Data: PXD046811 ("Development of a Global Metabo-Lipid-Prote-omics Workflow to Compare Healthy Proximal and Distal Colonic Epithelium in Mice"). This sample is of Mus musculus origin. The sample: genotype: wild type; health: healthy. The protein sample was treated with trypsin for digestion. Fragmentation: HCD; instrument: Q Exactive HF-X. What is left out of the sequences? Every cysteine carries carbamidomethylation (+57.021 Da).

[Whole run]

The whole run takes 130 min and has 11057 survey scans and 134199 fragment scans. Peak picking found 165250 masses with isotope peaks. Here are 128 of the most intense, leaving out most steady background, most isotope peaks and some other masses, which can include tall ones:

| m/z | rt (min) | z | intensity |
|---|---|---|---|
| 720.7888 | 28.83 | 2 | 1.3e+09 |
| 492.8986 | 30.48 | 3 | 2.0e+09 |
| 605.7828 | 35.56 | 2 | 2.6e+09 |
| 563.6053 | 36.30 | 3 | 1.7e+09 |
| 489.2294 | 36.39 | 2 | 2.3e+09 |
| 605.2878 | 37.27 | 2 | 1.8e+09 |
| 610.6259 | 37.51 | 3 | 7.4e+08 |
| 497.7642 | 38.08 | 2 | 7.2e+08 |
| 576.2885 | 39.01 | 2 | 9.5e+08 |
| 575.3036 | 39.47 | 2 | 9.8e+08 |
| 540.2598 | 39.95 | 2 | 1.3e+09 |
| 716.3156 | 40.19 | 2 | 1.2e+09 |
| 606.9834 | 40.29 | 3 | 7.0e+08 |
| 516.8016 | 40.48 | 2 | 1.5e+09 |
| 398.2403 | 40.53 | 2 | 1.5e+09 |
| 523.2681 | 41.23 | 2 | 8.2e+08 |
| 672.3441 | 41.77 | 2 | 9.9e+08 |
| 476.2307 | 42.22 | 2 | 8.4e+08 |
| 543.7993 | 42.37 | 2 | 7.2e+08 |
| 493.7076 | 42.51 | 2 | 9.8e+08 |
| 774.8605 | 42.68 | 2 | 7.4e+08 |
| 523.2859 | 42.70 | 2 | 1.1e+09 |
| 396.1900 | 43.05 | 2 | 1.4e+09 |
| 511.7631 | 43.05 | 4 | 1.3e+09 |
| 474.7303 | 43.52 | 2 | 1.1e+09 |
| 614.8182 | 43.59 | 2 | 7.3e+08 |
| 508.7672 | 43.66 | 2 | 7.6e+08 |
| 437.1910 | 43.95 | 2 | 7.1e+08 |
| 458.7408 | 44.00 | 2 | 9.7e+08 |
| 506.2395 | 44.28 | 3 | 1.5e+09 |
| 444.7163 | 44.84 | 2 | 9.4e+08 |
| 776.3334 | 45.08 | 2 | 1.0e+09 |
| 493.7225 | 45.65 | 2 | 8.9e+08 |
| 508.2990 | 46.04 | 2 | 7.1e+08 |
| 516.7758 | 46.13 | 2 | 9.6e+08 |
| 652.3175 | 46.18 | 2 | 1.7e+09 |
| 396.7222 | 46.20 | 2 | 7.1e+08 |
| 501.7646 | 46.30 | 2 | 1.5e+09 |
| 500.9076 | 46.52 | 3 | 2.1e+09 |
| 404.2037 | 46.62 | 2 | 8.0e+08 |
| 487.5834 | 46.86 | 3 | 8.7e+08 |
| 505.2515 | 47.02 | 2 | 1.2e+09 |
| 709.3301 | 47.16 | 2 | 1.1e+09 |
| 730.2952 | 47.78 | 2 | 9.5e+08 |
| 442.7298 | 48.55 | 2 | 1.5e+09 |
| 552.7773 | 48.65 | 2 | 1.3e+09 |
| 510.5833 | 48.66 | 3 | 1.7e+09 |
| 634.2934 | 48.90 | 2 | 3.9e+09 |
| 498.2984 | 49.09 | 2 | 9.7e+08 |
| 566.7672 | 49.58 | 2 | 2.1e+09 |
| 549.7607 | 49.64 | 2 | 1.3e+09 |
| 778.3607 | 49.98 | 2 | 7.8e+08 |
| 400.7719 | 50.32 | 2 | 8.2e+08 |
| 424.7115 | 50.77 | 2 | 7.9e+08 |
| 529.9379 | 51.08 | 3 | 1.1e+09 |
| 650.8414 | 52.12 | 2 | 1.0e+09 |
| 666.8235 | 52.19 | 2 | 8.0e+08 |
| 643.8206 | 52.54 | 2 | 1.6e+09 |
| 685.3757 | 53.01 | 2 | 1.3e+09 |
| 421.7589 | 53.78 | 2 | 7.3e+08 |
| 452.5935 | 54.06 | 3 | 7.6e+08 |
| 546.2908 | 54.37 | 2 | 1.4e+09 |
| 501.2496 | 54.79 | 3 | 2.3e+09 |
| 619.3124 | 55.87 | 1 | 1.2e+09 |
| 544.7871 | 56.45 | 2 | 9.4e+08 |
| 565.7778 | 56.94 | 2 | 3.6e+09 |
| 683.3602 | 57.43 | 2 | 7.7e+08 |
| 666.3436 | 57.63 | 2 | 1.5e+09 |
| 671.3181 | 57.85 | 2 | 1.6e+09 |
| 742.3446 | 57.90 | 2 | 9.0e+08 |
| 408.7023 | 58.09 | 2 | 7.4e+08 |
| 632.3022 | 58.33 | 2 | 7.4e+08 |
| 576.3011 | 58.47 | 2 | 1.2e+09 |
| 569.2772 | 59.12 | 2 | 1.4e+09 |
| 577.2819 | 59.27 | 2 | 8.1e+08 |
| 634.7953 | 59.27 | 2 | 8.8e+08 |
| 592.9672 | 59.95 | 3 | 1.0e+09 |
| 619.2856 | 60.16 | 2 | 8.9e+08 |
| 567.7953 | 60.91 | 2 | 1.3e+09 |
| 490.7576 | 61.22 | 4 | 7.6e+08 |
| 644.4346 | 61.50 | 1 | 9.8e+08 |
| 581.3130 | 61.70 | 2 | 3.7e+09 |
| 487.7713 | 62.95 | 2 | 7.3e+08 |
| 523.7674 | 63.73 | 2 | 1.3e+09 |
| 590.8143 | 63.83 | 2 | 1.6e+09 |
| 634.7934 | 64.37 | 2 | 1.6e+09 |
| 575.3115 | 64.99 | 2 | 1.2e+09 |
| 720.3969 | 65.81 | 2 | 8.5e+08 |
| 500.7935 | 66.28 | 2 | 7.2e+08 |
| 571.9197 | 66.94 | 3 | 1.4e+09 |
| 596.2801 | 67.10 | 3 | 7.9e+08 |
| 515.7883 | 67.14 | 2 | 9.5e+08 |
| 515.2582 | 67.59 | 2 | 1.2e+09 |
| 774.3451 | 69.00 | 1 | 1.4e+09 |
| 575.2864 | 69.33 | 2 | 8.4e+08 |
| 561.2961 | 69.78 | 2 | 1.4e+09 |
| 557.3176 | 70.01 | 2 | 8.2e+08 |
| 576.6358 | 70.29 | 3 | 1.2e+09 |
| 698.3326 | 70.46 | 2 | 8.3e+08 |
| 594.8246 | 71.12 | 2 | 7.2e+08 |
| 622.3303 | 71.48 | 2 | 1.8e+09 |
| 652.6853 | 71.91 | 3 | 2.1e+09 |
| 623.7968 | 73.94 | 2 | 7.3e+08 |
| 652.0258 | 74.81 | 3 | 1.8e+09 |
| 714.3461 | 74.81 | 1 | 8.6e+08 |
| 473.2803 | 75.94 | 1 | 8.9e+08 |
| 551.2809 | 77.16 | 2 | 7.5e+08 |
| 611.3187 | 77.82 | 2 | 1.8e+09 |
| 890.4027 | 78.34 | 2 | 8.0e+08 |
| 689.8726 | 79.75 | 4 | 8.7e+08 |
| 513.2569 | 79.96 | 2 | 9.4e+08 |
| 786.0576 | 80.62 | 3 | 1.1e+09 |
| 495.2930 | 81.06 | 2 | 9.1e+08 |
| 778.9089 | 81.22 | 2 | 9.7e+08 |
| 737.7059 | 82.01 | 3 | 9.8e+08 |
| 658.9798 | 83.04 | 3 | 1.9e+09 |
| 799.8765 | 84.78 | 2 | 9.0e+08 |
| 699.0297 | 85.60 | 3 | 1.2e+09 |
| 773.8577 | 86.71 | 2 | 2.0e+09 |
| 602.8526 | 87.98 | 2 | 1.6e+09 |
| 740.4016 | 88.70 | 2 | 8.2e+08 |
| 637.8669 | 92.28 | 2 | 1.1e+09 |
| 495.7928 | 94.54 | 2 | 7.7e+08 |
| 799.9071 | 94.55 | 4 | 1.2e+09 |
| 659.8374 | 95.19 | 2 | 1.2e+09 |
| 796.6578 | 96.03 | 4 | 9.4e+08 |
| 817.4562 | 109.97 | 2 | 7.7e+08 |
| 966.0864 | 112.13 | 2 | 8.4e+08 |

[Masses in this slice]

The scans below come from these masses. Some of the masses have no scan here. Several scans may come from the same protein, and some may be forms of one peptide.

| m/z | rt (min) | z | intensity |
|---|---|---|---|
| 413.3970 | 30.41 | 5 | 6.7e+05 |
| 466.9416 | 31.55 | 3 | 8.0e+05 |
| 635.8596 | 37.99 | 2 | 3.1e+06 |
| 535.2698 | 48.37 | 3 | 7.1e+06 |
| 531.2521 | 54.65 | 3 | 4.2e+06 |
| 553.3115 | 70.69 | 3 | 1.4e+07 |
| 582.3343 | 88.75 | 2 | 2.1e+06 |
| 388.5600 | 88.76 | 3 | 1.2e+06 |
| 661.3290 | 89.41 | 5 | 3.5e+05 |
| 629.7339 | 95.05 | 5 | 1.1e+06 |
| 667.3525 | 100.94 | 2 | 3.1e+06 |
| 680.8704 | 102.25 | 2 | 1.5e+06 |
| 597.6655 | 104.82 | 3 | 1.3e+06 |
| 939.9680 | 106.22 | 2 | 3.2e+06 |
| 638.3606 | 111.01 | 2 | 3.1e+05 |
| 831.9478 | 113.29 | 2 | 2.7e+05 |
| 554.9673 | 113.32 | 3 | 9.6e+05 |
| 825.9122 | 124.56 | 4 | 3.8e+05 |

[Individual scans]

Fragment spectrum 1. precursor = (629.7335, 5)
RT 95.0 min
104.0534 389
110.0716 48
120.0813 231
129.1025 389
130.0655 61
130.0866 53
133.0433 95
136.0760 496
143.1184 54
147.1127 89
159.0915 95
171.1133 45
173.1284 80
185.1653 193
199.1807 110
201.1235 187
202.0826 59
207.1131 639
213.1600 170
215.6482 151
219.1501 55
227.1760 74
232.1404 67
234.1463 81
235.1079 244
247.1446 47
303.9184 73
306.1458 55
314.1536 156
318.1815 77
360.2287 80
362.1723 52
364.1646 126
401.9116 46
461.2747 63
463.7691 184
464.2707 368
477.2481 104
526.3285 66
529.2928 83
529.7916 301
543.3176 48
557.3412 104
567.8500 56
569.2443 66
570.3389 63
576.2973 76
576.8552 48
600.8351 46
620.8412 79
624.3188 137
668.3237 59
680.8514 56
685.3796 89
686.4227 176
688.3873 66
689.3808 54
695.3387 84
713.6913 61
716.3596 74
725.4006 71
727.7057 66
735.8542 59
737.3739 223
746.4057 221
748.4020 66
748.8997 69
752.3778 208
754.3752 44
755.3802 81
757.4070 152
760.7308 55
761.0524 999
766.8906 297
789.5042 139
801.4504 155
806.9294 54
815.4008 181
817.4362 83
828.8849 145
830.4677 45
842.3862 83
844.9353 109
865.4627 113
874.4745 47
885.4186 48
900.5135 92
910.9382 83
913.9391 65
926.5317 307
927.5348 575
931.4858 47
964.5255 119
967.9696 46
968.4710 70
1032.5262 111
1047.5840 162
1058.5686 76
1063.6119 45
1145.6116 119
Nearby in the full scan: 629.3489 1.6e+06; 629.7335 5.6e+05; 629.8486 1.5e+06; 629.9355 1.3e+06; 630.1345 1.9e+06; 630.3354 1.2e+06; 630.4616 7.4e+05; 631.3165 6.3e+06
Explained peaks: 147.1127 y1 +K, 364.1646 y3 +CG, 477.2481 y4 +L, 624.3188 y5 +F, 752.3778 y7 +GA, 865.4627 y8 +L, 964.5255 y9 +V, 1063.6119 y10 +V, 600.8351 y11^2 +H, 680.8514 y12^2 +C, 716.3596 y13^2 +A, 766.8906 y14^2 +T, 844.9353 y16^2 +GV, 755.3802 y22^3, 543.3176 b5, 526.3285 b10^2, 576.8552 b11^2 +T, 685.3796 b13^2 +CG, 757.4070 b15^2 +SG, 806.9294 b16^2 +V, 727.7057 b21^3, 760.7308 b22^3 +V, 817.4362 b24^3 +LG, 129.1025 y1-18, 130.0866 y1-17, 567.8500 b11-18^2, 748.4020 b15-18^2, 748.8997 b15-17^2, 1032.5262 b20-18^2, 202.0826 int GSG, 110.0716 immonium H, 120.0813 immonium F, 133.0433 immonium C(cam)
Rank 1: KVDLSKPLVATCGSGVTACHVVLGAFLCGK
Estimated probability: 0.99
Probable co-eluting peptide: AYAAGFGDRREEFWLGLDNLSK, 4+, precursor 629.57. Ions: 234.1463 y2, 235.1079 b2, 306.1458 b3, 461.2747 y4, 576.2973 y5, 689.3808 y6, 746.4057 y7

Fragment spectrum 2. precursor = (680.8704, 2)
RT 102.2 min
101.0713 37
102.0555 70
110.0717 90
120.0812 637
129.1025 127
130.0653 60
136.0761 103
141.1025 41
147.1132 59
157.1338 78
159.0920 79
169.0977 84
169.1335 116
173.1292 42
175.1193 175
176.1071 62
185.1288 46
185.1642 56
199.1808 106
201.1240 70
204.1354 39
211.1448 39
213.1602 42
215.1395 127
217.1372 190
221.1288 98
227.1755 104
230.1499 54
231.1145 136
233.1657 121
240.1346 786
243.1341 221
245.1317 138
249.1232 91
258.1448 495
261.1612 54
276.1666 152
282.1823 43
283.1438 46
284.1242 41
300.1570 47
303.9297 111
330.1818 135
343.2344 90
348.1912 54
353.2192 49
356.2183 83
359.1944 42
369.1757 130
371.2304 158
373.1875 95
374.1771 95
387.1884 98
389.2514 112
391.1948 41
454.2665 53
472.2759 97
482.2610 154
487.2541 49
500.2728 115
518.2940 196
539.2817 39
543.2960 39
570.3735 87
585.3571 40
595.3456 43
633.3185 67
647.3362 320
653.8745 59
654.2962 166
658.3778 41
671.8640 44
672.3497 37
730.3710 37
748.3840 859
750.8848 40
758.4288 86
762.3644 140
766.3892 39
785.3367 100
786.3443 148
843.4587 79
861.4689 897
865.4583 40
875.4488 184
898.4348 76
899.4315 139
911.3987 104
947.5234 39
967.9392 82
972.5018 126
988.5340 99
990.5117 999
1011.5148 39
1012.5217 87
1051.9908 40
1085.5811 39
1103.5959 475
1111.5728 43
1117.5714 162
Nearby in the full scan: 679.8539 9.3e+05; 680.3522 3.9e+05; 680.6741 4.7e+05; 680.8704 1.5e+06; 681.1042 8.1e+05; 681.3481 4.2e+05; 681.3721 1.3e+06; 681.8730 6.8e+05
Explained peaks: 175.1193 y1 +R, 276.1666 y2 +T, 389.2514 y3 +I, 518.2940 y4 +E, 647.3362 y5 +E, 748.3840 y6 +T, 861.4689 y7 +L, 990.5117 y8 +E, 1103.5959 y9 +L, 258.1448 b3 +GSI, 371.2304 b4 +L, 500.2728 b5 +E, 1085.5811 b10, 730.3710 y6-18, 543.2960 y9-18^2, 240.1346 b3-18, 353.2192 b4-18, 482.2610 b5-18, 595.3456 b6-18, 230.1499 a3, 343.2344 a4, 472.2759 a5, 671.8640 precursor-18^2, 173.1292 int SI-28, 199.1808 int IL-28, 201.1240 int SI, 215.1395 int LT, 227.1755 int IL, 243.1341 int LE, 356.2183 int ILE, 102.0555 immonium E
Rank 1: GSILELTEEITR
Estimated probability: 0.99

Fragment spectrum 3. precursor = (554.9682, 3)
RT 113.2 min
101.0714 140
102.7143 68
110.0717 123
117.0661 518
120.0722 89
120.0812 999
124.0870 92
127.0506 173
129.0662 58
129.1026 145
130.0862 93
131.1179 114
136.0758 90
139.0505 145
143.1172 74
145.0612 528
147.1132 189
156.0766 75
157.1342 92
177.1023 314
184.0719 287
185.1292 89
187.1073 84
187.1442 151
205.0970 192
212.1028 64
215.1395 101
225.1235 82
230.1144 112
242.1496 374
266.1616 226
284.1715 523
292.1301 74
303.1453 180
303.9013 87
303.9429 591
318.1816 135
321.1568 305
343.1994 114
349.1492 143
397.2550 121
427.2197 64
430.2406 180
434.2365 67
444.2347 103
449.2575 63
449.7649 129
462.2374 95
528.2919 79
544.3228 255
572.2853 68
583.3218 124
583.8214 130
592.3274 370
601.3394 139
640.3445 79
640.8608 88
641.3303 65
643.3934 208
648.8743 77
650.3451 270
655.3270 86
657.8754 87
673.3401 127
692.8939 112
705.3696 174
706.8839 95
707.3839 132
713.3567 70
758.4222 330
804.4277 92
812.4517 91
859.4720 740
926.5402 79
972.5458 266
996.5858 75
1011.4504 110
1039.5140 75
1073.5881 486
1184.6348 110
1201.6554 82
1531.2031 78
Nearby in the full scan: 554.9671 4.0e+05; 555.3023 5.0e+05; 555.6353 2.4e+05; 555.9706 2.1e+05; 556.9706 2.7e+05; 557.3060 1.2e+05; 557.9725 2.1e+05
Explained peaks: 147.1132 y1 +K, 284.1715 y2 +H, 397.2550 y3 +I, 544.3228 y4 +F, 643.3934 y5 +V, 758.4222 y6 +D, 859.4720 y7 +T, 430.2406 y7^2, 972.5458 y8 +L, 1073.5881 y9 +T, 1201.6554 y10 +Q, 601.3394 y10^2, 657.8754 y11^2 +I, 145.0612 b2 +GS, 349.1492 b4 +GF, 462.2374 b5 +I, 804.4277 b8 +QTL, 129.1026 y1-18, 130.0862 y1-17, 266.1616 y2-18, 528.2919 y9-18^2, 1184.6348 y10-17, 592.3274 y10-18^2, 648.8743 y11-18^2, 127.0506 b2-18, 184.0719 b3-18, 572.2853 b6-18, 673.3401 b7-18, 117.0661 a2, 321.1568 a4, 177.1023 int GF-28, 187.1442 int TL-28, 205.0970 int GF, 212.1028 int QT-18, 215.1395 int TL, 230.1144 int QT, 242.1496 int IQ, 292.1301 int SGF, 318.1816 int GFI, 343.1994 int IQT, 101.0714 immonium Q, 110.0717 immonium H, 120.0812 immonium F
Rank 1: GSGFIQTLTDVFIHK
Estimated probability: 0.99

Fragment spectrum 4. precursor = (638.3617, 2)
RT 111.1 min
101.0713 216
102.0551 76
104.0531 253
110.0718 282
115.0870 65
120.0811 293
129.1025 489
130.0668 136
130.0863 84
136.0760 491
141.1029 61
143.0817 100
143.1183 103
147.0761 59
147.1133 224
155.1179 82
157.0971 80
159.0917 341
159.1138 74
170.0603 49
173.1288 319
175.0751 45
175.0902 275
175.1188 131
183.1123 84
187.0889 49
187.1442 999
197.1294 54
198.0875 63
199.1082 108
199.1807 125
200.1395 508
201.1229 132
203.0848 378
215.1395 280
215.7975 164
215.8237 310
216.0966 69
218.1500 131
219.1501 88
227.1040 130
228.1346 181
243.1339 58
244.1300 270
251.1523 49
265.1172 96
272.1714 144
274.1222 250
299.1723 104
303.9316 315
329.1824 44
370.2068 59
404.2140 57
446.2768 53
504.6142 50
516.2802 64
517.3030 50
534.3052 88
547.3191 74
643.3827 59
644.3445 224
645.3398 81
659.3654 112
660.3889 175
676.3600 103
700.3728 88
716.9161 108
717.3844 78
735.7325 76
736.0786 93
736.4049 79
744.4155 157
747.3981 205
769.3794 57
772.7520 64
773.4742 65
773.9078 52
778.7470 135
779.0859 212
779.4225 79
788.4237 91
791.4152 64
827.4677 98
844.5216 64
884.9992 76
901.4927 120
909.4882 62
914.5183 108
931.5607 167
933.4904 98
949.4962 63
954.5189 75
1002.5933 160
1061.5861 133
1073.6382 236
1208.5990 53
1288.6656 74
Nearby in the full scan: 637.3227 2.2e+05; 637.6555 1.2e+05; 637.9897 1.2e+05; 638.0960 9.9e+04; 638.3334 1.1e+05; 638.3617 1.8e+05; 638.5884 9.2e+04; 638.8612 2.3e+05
Explained peaks: 147.1133 y1 +K, 446.2768 y3 +WL, 547.3191 y4 +T, 844.5216 y7 +ALL, 931.5607 y8 +S, 1002.5933 y9 +A, 1073.6382 y10 +A, 203.0848 b2 +MA, 274.1222 b3 +A, 129.1025 y1-18, 130.0863 y1-17, 643.3827 y5-17, 914.5183 y8-17, 175.0902 a2, 104.0531 immonium M, 159.0917 immonium W
Rank 1: MAAASALLTWLK
Estimated probability: 0.99

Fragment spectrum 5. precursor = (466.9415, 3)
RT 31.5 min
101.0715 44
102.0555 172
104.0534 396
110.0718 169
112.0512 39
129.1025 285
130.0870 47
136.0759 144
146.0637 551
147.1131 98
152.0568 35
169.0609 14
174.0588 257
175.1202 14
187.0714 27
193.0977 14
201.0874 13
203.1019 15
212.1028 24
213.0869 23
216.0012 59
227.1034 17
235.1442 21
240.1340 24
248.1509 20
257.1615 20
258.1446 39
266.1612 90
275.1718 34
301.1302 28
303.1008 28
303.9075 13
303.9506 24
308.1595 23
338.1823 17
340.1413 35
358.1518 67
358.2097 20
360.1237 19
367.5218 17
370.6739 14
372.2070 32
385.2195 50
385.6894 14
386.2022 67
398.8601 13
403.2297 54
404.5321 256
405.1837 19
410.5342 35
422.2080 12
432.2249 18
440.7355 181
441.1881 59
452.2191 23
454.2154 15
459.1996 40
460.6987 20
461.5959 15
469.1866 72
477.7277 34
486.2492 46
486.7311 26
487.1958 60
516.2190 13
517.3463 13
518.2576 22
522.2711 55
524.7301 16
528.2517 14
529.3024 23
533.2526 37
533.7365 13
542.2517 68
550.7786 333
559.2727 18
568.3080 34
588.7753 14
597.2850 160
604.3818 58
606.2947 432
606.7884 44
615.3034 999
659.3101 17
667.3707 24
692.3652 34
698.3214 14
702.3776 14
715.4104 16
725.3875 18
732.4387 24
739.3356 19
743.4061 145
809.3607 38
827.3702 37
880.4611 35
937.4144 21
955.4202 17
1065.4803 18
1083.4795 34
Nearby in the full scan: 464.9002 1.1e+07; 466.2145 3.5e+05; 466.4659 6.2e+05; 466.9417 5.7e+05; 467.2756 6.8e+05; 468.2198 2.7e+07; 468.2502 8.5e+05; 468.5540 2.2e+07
Explained peaks: 147.1131 y1 +K, 517.3463 y4 +TLR, 604.3818 y5 +S, 732.4387 y6 +Q, 529.3024 y9^2 +PEV, 568.3080 b5, 667.3707 b6 +V, 129.1025 y1-18, 130.0870 y1-17, 715.4104 y6-17, 358.2097 y6-17^2, 101.0715 immonium Q, 102.0555 immonium E
Rank 1: KVNPEVQSTLRK
Estimated probability: 0.90

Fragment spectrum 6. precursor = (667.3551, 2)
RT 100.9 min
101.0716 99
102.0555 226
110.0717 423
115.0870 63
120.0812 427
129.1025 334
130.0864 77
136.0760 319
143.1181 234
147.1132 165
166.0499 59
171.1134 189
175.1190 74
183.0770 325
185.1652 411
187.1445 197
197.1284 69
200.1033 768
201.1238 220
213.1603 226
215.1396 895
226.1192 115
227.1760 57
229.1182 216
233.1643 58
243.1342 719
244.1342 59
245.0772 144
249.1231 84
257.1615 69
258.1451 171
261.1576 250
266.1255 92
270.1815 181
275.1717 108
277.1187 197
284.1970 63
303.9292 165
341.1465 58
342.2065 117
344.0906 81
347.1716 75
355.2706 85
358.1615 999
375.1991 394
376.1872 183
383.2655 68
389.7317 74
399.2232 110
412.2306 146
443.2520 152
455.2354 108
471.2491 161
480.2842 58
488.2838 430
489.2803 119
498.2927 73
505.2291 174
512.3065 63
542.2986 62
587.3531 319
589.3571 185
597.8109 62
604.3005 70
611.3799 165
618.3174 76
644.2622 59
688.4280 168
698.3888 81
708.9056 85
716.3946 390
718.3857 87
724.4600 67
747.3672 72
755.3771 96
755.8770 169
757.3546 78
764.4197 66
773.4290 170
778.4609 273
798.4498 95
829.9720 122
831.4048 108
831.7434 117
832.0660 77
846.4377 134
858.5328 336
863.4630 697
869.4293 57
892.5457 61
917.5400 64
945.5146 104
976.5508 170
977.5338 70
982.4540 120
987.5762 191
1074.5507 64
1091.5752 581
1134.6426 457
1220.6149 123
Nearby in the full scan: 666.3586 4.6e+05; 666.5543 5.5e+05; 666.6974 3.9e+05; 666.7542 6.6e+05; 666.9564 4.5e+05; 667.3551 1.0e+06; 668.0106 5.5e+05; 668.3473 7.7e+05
Explained peaks: 147.1132 y1 +K, 261.1576 y2 +N, 375.1991 y3 +N, 488.2838 y4 +L, 587.3531 y5 +V, 716.3946 y6 +E, 863.4630 y7 +F, 976.5508 y8 +L, 1091.5752 y9 +D, 1220.6149 y10 +E, 243.1342 b2 +LE, 358.1615 b3 +D, 471.2491 b4 +L, 618.3174 b5 +F, 129.1025 y1-18, 130.0864 y1-17, 698.3888 y6-18, 1074.5507 y9-17, 215.1396 a2, 443.2520 a4, 376.1872 int DLF, 505.2291 int EDLF, 102.0555 immonium E, 120.0812 immonium F
Rank 1: LEDLFEVLNNK
Estimated probability: 0.99
Probable co-eluting peptide: LVGILDILDEENRLPQPSDQHFTSVVHQK, 5+, precursor 666.35. Ions: 213.1603 b2, 270.1815 b3, 275.1717 y2, 383.2655 b4, 412.2306 y3, 611.3799 b6, 724.4600 b7, 798.4498 y7, 945.5146 y8

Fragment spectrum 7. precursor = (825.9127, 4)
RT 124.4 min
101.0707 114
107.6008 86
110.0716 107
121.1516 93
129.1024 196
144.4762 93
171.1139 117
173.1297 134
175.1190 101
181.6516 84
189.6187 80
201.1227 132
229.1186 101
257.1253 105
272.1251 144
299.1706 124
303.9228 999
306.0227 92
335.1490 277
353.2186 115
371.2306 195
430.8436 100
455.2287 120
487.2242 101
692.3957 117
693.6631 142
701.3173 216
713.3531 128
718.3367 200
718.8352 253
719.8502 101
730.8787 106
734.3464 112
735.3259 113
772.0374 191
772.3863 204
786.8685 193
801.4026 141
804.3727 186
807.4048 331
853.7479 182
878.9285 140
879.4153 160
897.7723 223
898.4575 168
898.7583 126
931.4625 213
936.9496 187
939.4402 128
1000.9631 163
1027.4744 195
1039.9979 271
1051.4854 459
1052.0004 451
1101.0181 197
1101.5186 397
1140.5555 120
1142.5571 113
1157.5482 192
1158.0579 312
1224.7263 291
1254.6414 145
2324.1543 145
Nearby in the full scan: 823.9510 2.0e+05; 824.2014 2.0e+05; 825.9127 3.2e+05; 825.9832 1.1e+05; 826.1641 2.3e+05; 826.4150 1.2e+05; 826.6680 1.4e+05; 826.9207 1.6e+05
Explained peaks: 175.1190 y1 +R, 335.1490 y2 +C, 718.3367 y11^2, 786.8685 y12^2 +H, 878.9285 y14^2 +AL, 1000.9631 y16^2 +ED, 1051.4854 y17^2 +T, 701.3173 y17^3, 1101.0181 y18^2 +V, 734.3464 y18^3, 1157.5482 y19^2 +L, 772.0374 y19^3, 939.4402 y23^3, 171.1139 b2 +LG, 371.2306 b4 +IS, 353.2186 b4-18, 110.0716 immonium H, 718.8352 y11^2 M+1, 1101.5186 y18^2 M+1, 1158.0579 y19^2 M+1
Rank 1: LGISLEEMLLVTEDALHPEPYSREEICR picked at isotope +1
Estimated probability: 0.90

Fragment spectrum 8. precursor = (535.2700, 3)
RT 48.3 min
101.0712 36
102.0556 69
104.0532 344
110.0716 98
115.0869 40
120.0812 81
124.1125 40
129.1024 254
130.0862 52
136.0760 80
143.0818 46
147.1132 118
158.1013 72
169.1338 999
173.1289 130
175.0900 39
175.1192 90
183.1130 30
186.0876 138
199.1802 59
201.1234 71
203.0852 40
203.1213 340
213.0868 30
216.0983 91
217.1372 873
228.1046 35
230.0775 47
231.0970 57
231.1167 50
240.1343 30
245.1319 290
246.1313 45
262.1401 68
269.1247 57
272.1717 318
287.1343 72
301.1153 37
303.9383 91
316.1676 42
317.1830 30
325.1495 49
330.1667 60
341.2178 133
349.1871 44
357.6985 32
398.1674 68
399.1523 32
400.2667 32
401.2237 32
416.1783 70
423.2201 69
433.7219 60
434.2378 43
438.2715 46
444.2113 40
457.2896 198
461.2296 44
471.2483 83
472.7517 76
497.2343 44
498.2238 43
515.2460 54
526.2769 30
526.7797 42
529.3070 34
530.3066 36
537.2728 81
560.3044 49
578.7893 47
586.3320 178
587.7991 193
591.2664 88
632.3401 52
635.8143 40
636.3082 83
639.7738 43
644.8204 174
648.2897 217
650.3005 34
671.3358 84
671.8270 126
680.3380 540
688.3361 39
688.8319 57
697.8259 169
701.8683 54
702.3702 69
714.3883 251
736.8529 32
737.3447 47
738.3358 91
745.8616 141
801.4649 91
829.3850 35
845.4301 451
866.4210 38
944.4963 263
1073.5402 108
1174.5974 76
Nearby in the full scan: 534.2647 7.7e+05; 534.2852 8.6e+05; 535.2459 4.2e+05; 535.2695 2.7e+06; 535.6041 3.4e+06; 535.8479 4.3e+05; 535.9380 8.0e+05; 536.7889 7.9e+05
Explained peaks: 175.1192 y1 +R, 272.1717 y2 +P, 400.2667 y3 +K, 457.2896 y4 +G, 586.3320 y5 +E, 714.3883 y6 +Q, 357.6985 y6^2, 845.4301 y7 +M, 423.2201 y7^2, 944.4963 y8 +V, 472.7517 y8^2, 1073.5402 y9 +E, 537.2728 y9^2, 1174.5974 y10 +T, 587.7991 y10^2, 644.8204 y11^2 +N, 680.3380 y12^2 +A, 745.8616 y13^2 +M, 245.1319 b2 +LM, 316.1676 b3 +A, 349.1871 y6-17^2, 578.7893 y10-18^2, 635.8143 y11-18^2, 636.3082 y11-17^2, 671.3358 y12-18^2, 671.8270 y12-17^2, 736.8529 y13-18^2, 737.3447 y13-17^2, 217.1372 a2, 175.0900 int MA-28, 186.0876 int AN, 203.0852 int MA, 203.1213 int VM-28, 213.0868 int TE-18, 216.0983 int NT, 231.0970 int TE, 231.1167 int VM, 269.1247 int ANT-18, 287.1343 int ANT, 330.1667 int TEV, 416.1783 int ANTE, 444.2113 int NTEV, 101.0712 immonium Q, 102.0556 immonium E, 104.0532 immonium M
Rank 1: LMANTEVMQEGKPR
Estimated probability: 0.99

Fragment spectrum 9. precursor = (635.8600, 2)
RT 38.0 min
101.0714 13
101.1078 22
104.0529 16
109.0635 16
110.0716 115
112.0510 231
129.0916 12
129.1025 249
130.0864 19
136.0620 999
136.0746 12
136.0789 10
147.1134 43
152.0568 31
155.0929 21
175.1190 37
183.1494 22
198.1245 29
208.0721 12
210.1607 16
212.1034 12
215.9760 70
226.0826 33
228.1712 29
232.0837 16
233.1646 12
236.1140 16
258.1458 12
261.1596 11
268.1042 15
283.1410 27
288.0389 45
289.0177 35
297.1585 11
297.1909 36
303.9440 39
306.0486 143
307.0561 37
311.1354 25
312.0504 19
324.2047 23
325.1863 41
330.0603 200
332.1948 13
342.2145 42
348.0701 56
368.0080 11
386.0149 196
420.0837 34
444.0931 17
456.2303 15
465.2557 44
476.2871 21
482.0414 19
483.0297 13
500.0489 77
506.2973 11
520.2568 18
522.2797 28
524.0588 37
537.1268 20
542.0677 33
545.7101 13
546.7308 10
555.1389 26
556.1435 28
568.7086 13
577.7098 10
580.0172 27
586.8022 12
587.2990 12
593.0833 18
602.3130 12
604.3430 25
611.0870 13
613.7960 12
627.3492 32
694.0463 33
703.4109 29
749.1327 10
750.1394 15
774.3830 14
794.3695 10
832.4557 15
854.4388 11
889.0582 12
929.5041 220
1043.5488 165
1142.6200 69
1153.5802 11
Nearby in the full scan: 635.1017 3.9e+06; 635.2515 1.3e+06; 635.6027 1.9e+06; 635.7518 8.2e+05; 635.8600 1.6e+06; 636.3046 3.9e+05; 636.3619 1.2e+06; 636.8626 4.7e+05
Relative to scan 5, this peptide measures about 128.10 Da lighter. Shifted by that mass, divided by the ion's charge: that scan's y5 to 476.2871 (y4 here), y6 to 604.3430 (y5 here), y9^2 to 465.2557 (y8^2 here).
Explained peaks: 175.1190 y1 +R, 476.2871 y4 +STL, 604.3430 y5 +Q, 703.4109 y6 +V, 832.4557 y7 +E, 929.5041 y8 +P, 465.2557 y8^2, 1043.5488 y9 +N, 522.2797 y9^2, 1142.6200 y10 +V, 228.1712 b2 +KV, 342.2145 b3 +N, 210.1607 b2-18, 324.2047 b3-18, 325.1863 b3-17, 101.1078 a1, 627.3492 precursor-17^2, 101.0714 immonium Q
Rank 1: KVNPEVQSTLR
Estimated probability: 0.99

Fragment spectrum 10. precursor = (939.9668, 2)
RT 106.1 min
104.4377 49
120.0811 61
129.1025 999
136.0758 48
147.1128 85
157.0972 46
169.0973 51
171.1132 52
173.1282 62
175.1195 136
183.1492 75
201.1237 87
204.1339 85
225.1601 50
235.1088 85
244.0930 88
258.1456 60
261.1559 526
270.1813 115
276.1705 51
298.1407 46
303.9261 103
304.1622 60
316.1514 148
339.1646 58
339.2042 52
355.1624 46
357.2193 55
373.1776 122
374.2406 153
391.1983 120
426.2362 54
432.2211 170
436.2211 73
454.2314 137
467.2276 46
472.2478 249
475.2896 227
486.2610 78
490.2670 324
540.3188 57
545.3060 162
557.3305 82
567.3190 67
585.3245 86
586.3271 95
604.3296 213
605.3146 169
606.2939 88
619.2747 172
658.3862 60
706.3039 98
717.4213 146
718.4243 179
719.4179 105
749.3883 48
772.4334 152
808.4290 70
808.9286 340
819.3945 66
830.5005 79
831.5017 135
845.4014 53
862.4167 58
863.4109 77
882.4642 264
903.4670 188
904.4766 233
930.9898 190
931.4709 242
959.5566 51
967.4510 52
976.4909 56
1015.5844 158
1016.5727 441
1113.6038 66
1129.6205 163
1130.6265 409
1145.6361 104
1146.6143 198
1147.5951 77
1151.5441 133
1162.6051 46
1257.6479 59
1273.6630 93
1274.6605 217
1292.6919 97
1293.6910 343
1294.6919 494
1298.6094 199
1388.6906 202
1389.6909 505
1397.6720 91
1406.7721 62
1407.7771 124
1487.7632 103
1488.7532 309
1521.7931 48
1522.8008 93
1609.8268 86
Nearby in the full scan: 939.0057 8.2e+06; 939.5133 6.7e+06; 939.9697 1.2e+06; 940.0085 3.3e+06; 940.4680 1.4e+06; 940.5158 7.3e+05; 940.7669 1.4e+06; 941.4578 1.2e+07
Explained peaks: 147.1128 y1 +K, 1488.7532 y13, 391.1983 b3 +KDF, 619.2747 b5 +NN, 706.3039 b6 +S, 819.3945 b7 +L, 129.1025 y1-18, 201.1237 y2-17, 120.0811 immonium F
Rank 1: KDFNNSLQEIQENTAK
Estimated probability: 0.40
Probable co-eluting peptide: VGLSDLYNGQILETIGGK, 2+, precursor 939.01. Ions: 157.0972 b2, 204.1339 y2, 261.1559 y3, 270.1813 b3, 374.2406 y4, 475.2896 y5, 585.3245 b6, 604.3296 y6, 830.5005 y8, 1129.6205 y11

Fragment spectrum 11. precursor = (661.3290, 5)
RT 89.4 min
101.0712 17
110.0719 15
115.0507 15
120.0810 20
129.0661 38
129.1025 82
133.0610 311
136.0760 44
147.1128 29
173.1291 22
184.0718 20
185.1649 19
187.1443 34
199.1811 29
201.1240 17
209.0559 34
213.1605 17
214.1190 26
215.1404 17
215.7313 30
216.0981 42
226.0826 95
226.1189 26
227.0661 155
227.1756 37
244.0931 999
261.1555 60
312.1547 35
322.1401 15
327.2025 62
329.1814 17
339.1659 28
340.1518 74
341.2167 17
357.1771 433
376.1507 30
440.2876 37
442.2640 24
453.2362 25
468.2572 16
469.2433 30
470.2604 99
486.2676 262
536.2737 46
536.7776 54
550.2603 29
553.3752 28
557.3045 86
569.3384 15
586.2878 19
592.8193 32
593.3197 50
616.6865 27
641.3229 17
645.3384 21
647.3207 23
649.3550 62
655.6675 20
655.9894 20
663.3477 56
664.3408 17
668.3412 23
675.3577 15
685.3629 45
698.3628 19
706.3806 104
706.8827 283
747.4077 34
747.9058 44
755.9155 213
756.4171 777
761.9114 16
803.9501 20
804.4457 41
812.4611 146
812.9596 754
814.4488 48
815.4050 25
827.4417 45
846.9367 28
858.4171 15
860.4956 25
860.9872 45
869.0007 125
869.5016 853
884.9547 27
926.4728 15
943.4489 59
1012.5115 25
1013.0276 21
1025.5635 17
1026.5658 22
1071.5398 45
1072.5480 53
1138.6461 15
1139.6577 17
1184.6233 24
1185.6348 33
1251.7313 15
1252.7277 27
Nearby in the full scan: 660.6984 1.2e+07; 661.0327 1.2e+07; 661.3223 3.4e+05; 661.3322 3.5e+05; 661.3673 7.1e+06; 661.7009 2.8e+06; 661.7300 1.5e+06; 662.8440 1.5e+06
Explained peaks: no ion series assigned
Rank 1: unassigned
Several fragments fit a peptide of similar m/z: DQLIVNLLKEEQAPQNK, 3+, precursor 660.70. Ions: 147.1128 y1, 244.0931 b2, 261.1555 y2, 357.1771 b3, 470.2604 b4, 486.2676 y4, 557.3045 y5, 685.3629 y6, 943.4489 y8, 1071.5398 y9, 1184.6233 y10

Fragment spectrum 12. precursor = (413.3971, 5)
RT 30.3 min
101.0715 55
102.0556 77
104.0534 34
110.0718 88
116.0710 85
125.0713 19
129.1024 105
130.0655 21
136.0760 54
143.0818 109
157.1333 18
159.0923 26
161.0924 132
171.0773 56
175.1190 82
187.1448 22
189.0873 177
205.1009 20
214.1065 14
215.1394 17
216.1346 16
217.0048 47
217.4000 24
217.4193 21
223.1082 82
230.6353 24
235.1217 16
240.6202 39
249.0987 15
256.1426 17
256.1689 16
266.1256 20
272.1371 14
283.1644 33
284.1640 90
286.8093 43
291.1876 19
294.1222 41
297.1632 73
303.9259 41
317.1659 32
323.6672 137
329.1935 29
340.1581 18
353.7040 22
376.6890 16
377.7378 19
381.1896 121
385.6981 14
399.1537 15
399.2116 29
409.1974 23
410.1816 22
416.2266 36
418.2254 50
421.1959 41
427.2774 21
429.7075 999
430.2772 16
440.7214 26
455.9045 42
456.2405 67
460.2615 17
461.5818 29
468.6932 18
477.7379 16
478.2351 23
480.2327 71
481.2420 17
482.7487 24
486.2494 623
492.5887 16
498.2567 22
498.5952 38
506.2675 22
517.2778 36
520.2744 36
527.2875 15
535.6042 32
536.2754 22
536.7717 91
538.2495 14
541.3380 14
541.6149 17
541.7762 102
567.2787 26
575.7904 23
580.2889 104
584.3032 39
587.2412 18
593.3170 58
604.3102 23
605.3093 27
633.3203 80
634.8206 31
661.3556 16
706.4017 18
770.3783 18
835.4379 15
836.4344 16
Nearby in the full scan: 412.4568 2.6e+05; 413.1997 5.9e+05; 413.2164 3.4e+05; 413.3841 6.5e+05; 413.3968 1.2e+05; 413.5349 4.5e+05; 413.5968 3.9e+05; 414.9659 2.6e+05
Explained peaks: 175.1190 y1 +R, 399.2116 y3 +SH, 536.2754 y4 +H, 633.3203 y5 +P, 317.1659 y5^2, 770.3783 y6 +H, 385.6981 y6^2, 506.2675 y8^2 +LQ, 541.7762 y9^2 +A, 634.8206 y10^2 +W, 455.9045 y11^3 +P, 498.5952 y12^3 +Q, 410.1816 b4, 376.6890 y6-18^2, 440.7214 y7-18^2, 101.0715 immonium Q, 110.0718 immonium H, 159.0923 immonium W, 456.2405 y11^3 M+1
Rank 1: SGHQCQPWALQHPHSHR
Estimated probability: 0.90

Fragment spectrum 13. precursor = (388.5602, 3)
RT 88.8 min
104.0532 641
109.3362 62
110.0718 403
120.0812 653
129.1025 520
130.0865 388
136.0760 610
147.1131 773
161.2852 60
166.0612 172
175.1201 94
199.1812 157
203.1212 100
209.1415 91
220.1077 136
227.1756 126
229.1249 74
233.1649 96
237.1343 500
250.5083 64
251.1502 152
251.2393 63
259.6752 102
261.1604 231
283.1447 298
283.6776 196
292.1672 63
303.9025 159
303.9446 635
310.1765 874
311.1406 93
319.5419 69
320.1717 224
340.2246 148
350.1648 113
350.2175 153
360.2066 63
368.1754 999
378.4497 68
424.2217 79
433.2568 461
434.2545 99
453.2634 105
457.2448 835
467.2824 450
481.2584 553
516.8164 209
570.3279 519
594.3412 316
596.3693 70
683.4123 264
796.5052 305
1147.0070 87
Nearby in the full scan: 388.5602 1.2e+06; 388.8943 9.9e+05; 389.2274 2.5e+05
Explained peaks: 147.1131 y1 +K, 310.1765 y2 +Y, 457.2448 y3 +F, 229.1249 y3^2, 570.3279 y4 +L, 683.4123 y5 +L, 467.2824 y7^2 +HI, 516.8164 y8^2 +V, 368.1754 b3 +MVH, 481.2584 b4 +I, 594.3412 b5 +L, 129.1025 y1-18, 130.0865 y1-17, 292.1672 y2-18, 350.1648 b3-18, 203.1212 a2, 453.2634 a4, 199.1812 int IL-28, 209.1415 int VH-28, 227.1756 int IL, 233.1649 int LF-28, 237.1343 int VH, 251.1502 int HI, 261.1604 int LF, 283.1447 int FY-28, 311.1406 int FY, 350.2175 int VHI, 424.2217 int LFY, 104.0532 immonium M, 110.0718 immonium H, 120.0812 immonium F, 136.0760 immonium Y
Rank 1: MVHILLFYK
Estimated probability: 0.99

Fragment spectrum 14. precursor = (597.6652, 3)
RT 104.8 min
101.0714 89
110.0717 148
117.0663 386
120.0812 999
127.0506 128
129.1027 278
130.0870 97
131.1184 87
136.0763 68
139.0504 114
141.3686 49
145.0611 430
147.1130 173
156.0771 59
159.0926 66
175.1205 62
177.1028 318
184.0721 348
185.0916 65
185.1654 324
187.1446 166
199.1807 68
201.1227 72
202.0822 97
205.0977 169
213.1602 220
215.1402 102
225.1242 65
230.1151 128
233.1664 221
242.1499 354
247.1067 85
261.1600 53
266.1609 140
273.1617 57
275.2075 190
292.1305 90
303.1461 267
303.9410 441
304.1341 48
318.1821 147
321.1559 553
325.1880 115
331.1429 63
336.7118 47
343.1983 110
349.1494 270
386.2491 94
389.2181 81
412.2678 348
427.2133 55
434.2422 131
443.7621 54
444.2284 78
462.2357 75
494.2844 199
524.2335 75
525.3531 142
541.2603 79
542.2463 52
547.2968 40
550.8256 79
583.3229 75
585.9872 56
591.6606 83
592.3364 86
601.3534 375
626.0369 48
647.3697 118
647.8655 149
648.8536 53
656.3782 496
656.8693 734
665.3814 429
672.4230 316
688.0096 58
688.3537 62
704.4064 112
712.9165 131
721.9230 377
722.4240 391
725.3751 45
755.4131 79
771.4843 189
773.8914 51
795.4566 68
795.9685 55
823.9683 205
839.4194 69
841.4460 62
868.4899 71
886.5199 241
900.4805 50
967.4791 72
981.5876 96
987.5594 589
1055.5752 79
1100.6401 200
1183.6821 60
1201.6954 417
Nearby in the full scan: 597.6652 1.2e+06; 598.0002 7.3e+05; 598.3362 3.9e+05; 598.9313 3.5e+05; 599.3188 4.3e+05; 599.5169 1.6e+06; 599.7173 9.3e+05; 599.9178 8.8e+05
Against scan 3, this peptide measures about 128.09 Da heavier. Shared peaks include scan 3's b2, b4, b5 and y1. Shifted by that mass: scan 3's y2 to 412.2678 (y3 here), y3 to 525.3531 (y4 here), y4 to 672.4230 (y5 here), y5 to 771.4843 (y6 here), y6 to 886.5199 (y7 here).
Explained peaks: 147.1130 y1 +K, 275.2075 y2 +K, 412.2678 y3 +H, 525.3531 y4 +I, 672.4230 y5 +F, 336.7118 y5^2, 771.4843 y6 +V, 386.2491 y6^2, 886.5199 y7 +D, 443.7621 y7^2, 987.5594 y8 +T, 494.2844 y8^2, 1100.6401 y9 +L, 550.8256 y9^2, 1201.6954 y10 +T, 601.3534 y10^2, 665.3814 y11^2 +Q, 721.9230 y12^2 +I, 795.4566 y13^2 +F, 823.9683 y14^2 +G, 145.0611 b2 +GS, 202.0822 b3 +G, 349.1494 b4 +F, 462.2357 b5 +I, 129.1027 y1-18, 130.0870 y1-17, 1183.6821 y10-18, 656.3782 y11-18^2, 656.8693 y11-17^2, 712.9165 y12-18^2, 127.0506 b2-18, 184.0721 b3-18, 331.1429 b4-18, 444.2284 b5-18, 117.0663 a2, 321.1559 a4, 434.2422 a5, 591.6606 precursor-18^3, 177.1028 int GF-28, 187.1446 int TL-28, 205.0977 int GF, 215.1402 int TL, 230.1151 int QT, 233.1664 int FI-28, 242.1499 int IQ, 261.1600 int FI, 266.1609 int HK, 292.1305 int SGF, 318.1821 int GFI, 325.1880 int IQT-18, 343.1983 int IQT, 389.2181 int FIQ, 101.0714 immonium Q, 110.0717 immonium H, 120.0812 immonium F, 722.4240 y12^2 M+1
Rank 1: GSGFIQTLTDVFIHKK
Estimated probability: 0.99

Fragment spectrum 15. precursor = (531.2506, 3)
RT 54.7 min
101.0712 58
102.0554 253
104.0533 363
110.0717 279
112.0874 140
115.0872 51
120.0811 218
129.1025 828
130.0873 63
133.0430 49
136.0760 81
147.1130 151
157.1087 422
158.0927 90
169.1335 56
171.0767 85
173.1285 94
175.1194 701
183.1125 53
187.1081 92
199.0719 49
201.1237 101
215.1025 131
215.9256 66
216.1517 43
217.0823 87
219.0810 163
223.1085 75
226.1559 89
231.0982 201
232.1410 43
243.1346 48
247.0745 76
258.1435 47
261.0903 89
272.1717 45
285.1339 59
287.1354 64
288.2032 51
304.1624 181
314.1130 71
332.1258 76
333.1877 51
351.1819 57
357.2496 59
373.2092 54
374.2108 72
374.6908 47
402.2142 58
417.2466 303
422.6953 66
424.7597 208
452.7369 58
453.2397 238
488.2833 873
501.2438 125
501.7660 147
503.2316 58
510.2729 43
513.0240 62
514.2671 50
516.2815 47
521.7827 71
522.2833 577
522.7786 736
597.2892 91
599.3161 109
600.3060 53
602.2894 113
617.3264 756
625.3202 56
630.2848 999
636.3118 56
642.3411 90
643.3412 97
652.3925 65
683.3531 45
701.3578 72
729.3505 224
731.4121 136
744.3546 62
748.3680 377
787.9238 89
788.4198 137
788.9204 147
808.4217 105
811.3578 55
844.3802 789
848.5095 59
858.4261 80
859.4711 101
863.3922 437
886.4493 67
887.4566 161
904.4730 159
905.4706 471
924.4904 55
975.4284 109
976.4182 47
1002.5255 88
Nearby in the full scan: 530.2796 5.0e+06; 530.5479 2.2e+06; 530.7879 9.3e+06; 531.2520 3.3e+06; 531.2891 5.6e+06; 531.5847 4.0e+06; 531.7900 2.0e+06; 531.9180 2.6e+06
Explained peaks: 175.1194 y1 +R, 304.1624 y2 +E, 417.2466 y3 +L, 488.2833 y4 +A, 617.3264 y5 +E, 748.3680 y6 +M, 374.6908 y6^2, 863.3922 y7 +D, 501.2438 b5, 630.2848 b6 +E, 729.3505 b7 +V, 844.3802 b8 +D, 422.6953 b8^2, 975.4284 b9 +M, 157.1087 y1-18, 158.0927 y1-17, 287.1354 y2-17, 599.3161 y5-18, 600.3060 y5-17, 602.2894 a6, 701.3578 a7, 187.1081 int VD-28, 199.0719 int SE-18, 215.1025 int VD, 217.0823 int SE, 219.0810 int DM-28, 243.1346 int LE, 247.0745 int DM, 261.0903 int ME, 332.1258 int MEA, 102.0554 immonium E, 104.0533 immonium M, 112.0874 immonium R-17
Rank 1: AREGSEVDMEALER
Estimated probability: 0.99

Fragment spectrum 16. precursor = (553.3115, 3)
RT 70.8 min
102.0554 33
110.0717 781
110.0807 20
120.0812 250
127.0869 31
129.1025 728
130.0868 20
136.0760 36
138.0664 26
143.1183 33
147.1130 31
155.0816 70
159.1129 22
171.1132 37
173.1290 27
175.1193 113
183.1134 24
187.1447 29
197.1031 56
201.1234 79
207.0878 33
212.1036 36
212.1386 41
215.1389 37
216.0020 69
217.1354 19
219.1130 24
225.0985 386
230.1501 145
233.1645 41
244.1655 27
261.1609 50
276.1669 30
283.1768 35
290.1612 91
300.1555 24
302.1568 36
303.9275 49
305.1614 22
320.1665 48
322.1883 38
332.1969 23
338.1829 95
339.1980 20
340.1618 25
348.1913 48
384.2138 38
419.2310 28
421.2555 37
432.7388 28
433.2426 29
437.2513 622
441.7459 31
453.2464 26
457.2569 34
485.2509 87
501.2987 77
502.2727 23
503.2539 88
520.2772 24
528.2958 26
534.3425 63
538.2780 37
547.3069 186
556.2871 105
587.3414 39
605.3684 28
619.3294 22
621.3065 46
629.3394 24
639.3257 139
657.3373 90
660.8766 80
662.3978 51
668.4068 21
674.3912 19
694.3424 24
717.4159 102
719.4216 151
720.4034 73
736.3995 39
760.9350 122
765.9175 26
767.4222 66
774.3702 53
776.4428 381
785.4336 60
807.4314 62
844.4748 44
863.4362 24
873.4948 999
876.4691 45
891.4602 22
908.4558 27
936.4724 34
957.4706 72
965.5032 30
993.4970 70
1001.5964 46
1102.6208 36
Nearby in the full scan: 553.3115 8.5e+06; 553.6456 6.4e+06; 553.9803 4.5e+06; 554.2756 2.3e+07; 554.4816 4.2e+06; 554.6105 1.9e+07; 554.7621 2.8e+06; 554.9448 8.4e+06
Explained peaks: 175.1193 y1 +R, 322.1883 y2 +F, 421.2555 y3 +V, 534.3425 y4 +L, 662.3978 y6 +GA, 719.4216 y7 +G, 776.4428 y8 +G, 873.4948 y9 +P, 437.2513 y9^2, 1001.5964 y10 +K, 501.2987 y10^2, 587.3414 y12^2 +AT, 660.8766 y13^2 +F, 717.4159 y14^2 +L, 760.9350 y15^2 +S, 225.0985 b2 +HS, 338.1829 b3 +L, 485.2509 b4 +F, 556.2871 b5 +A, 657.3373 b6 +T, 785.4336 b7 +K, 441.7459 b8^2 +P, 305.1614 y2-17, 207.0878 b2-18, 538.2780 b5-18, 639.3257 b6-18, 767.4222 b7-18, 384.2138 b7-18^2, 432.7388 b8-18^2, 197.1031 a2, 457.2569 a4, 528.2958 a5, 629.3394 a6, 547.3069 precursor-18^3, 127.0869 int PG-28, 155.0816 int PG, 173.1290 int SL-28, 183.1134 int SL-18, 201.1234 int SL, 212.1036 int PGG, 212.1386 int TK-18, 219.1130 int FA, 230.1501 int TK, 233.1645 int LF-28, 261.1609 int LF, 283.1768 int KPG, 332.1969 int LFA, 340.1618 int PGGGA, 348.1913 int SLF, 419.2310 int SLFA, 433.2426 int LFAT, 453.2464 int PGGGAL, 110.0717 immonium H, 120.0812 immonium F
Rank 1: HSLFATKPGGGALVFR
Estimated probability: 0.99

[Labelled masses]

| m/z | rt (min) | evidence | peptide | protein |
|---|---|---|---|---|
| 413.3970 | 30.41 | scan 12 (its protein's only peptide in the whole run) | SGHQCQPWALQHPHSHR | Ror2 (rests on one peptide) |
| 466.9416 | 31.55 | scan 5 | KVNPEVQSTLRK | Casp14, a contaminant |
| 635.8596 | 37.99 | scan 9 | KVNPEVQSTLR | Casp14, a contaminant |
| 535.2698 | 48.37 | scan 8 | LMANTEVMQEGKPR | Casp14, a contaminant |
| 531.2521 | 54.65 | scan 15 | AREGSEVDMEALER | Casp14, a contaminant |
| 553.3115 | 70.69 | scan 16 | HSLFATKPGGGALVFR | Galk2 |
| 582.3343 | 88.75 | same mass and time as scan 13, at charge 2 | MVHILLFYK | Psmd10 |
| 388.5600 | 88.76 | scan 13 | MVHILLFYK | Psmd10 |
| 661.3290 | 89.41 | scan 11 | no label | - |
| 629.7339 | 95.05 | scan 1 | KVDLSKPLVATCGSGVTACHVVLGAFLCGK | Mpst |
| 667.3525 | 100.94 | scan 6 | LEDLFEVLNNK | Casp14, a contaminant |
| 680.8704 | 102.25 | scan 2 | GSILELTEEITR | Casp14, a contaminant |
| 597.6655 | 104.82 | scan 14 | GSGFIQTLTDVFIHKK | Casp14, a contaminant |
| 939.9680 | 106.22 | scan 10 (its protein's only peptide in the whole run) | KDFNNSLQEIQENTAK (only a guess) | Acer2, if the peptide is right (rests on one peptide) |
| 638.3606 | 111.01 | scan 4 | MAAASALLTWLK | Dnaaf5 |
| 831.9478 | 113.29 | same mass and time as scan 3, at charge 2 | GSGFIQTLTDVFIHK | Casp14, a contaminant |
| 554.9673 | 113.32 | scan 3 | GSGFIQTLTDVFIHK | Casp14, a contaminant |
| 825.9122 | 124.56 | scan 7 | LGISLEEMLLVTEDALHPEPYSREEICR picked at isotope +1 | Galk2 |

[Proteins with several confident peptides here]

- Scans 2, 3, 5, 6, 8, 9, 14 and 15: 8 peptides of Caspase-14 (Casp14, O89094), a common contaminant. These scans cover residues 32-45, 109-119 and 199-252 of its 257 residues.
- Scans 7 and 16: 2 peptides of N-acetylgalactosamine kinase (Galk2, Q68FH4). These scans cover residues 275-302 and 441-456 of its 458 residues.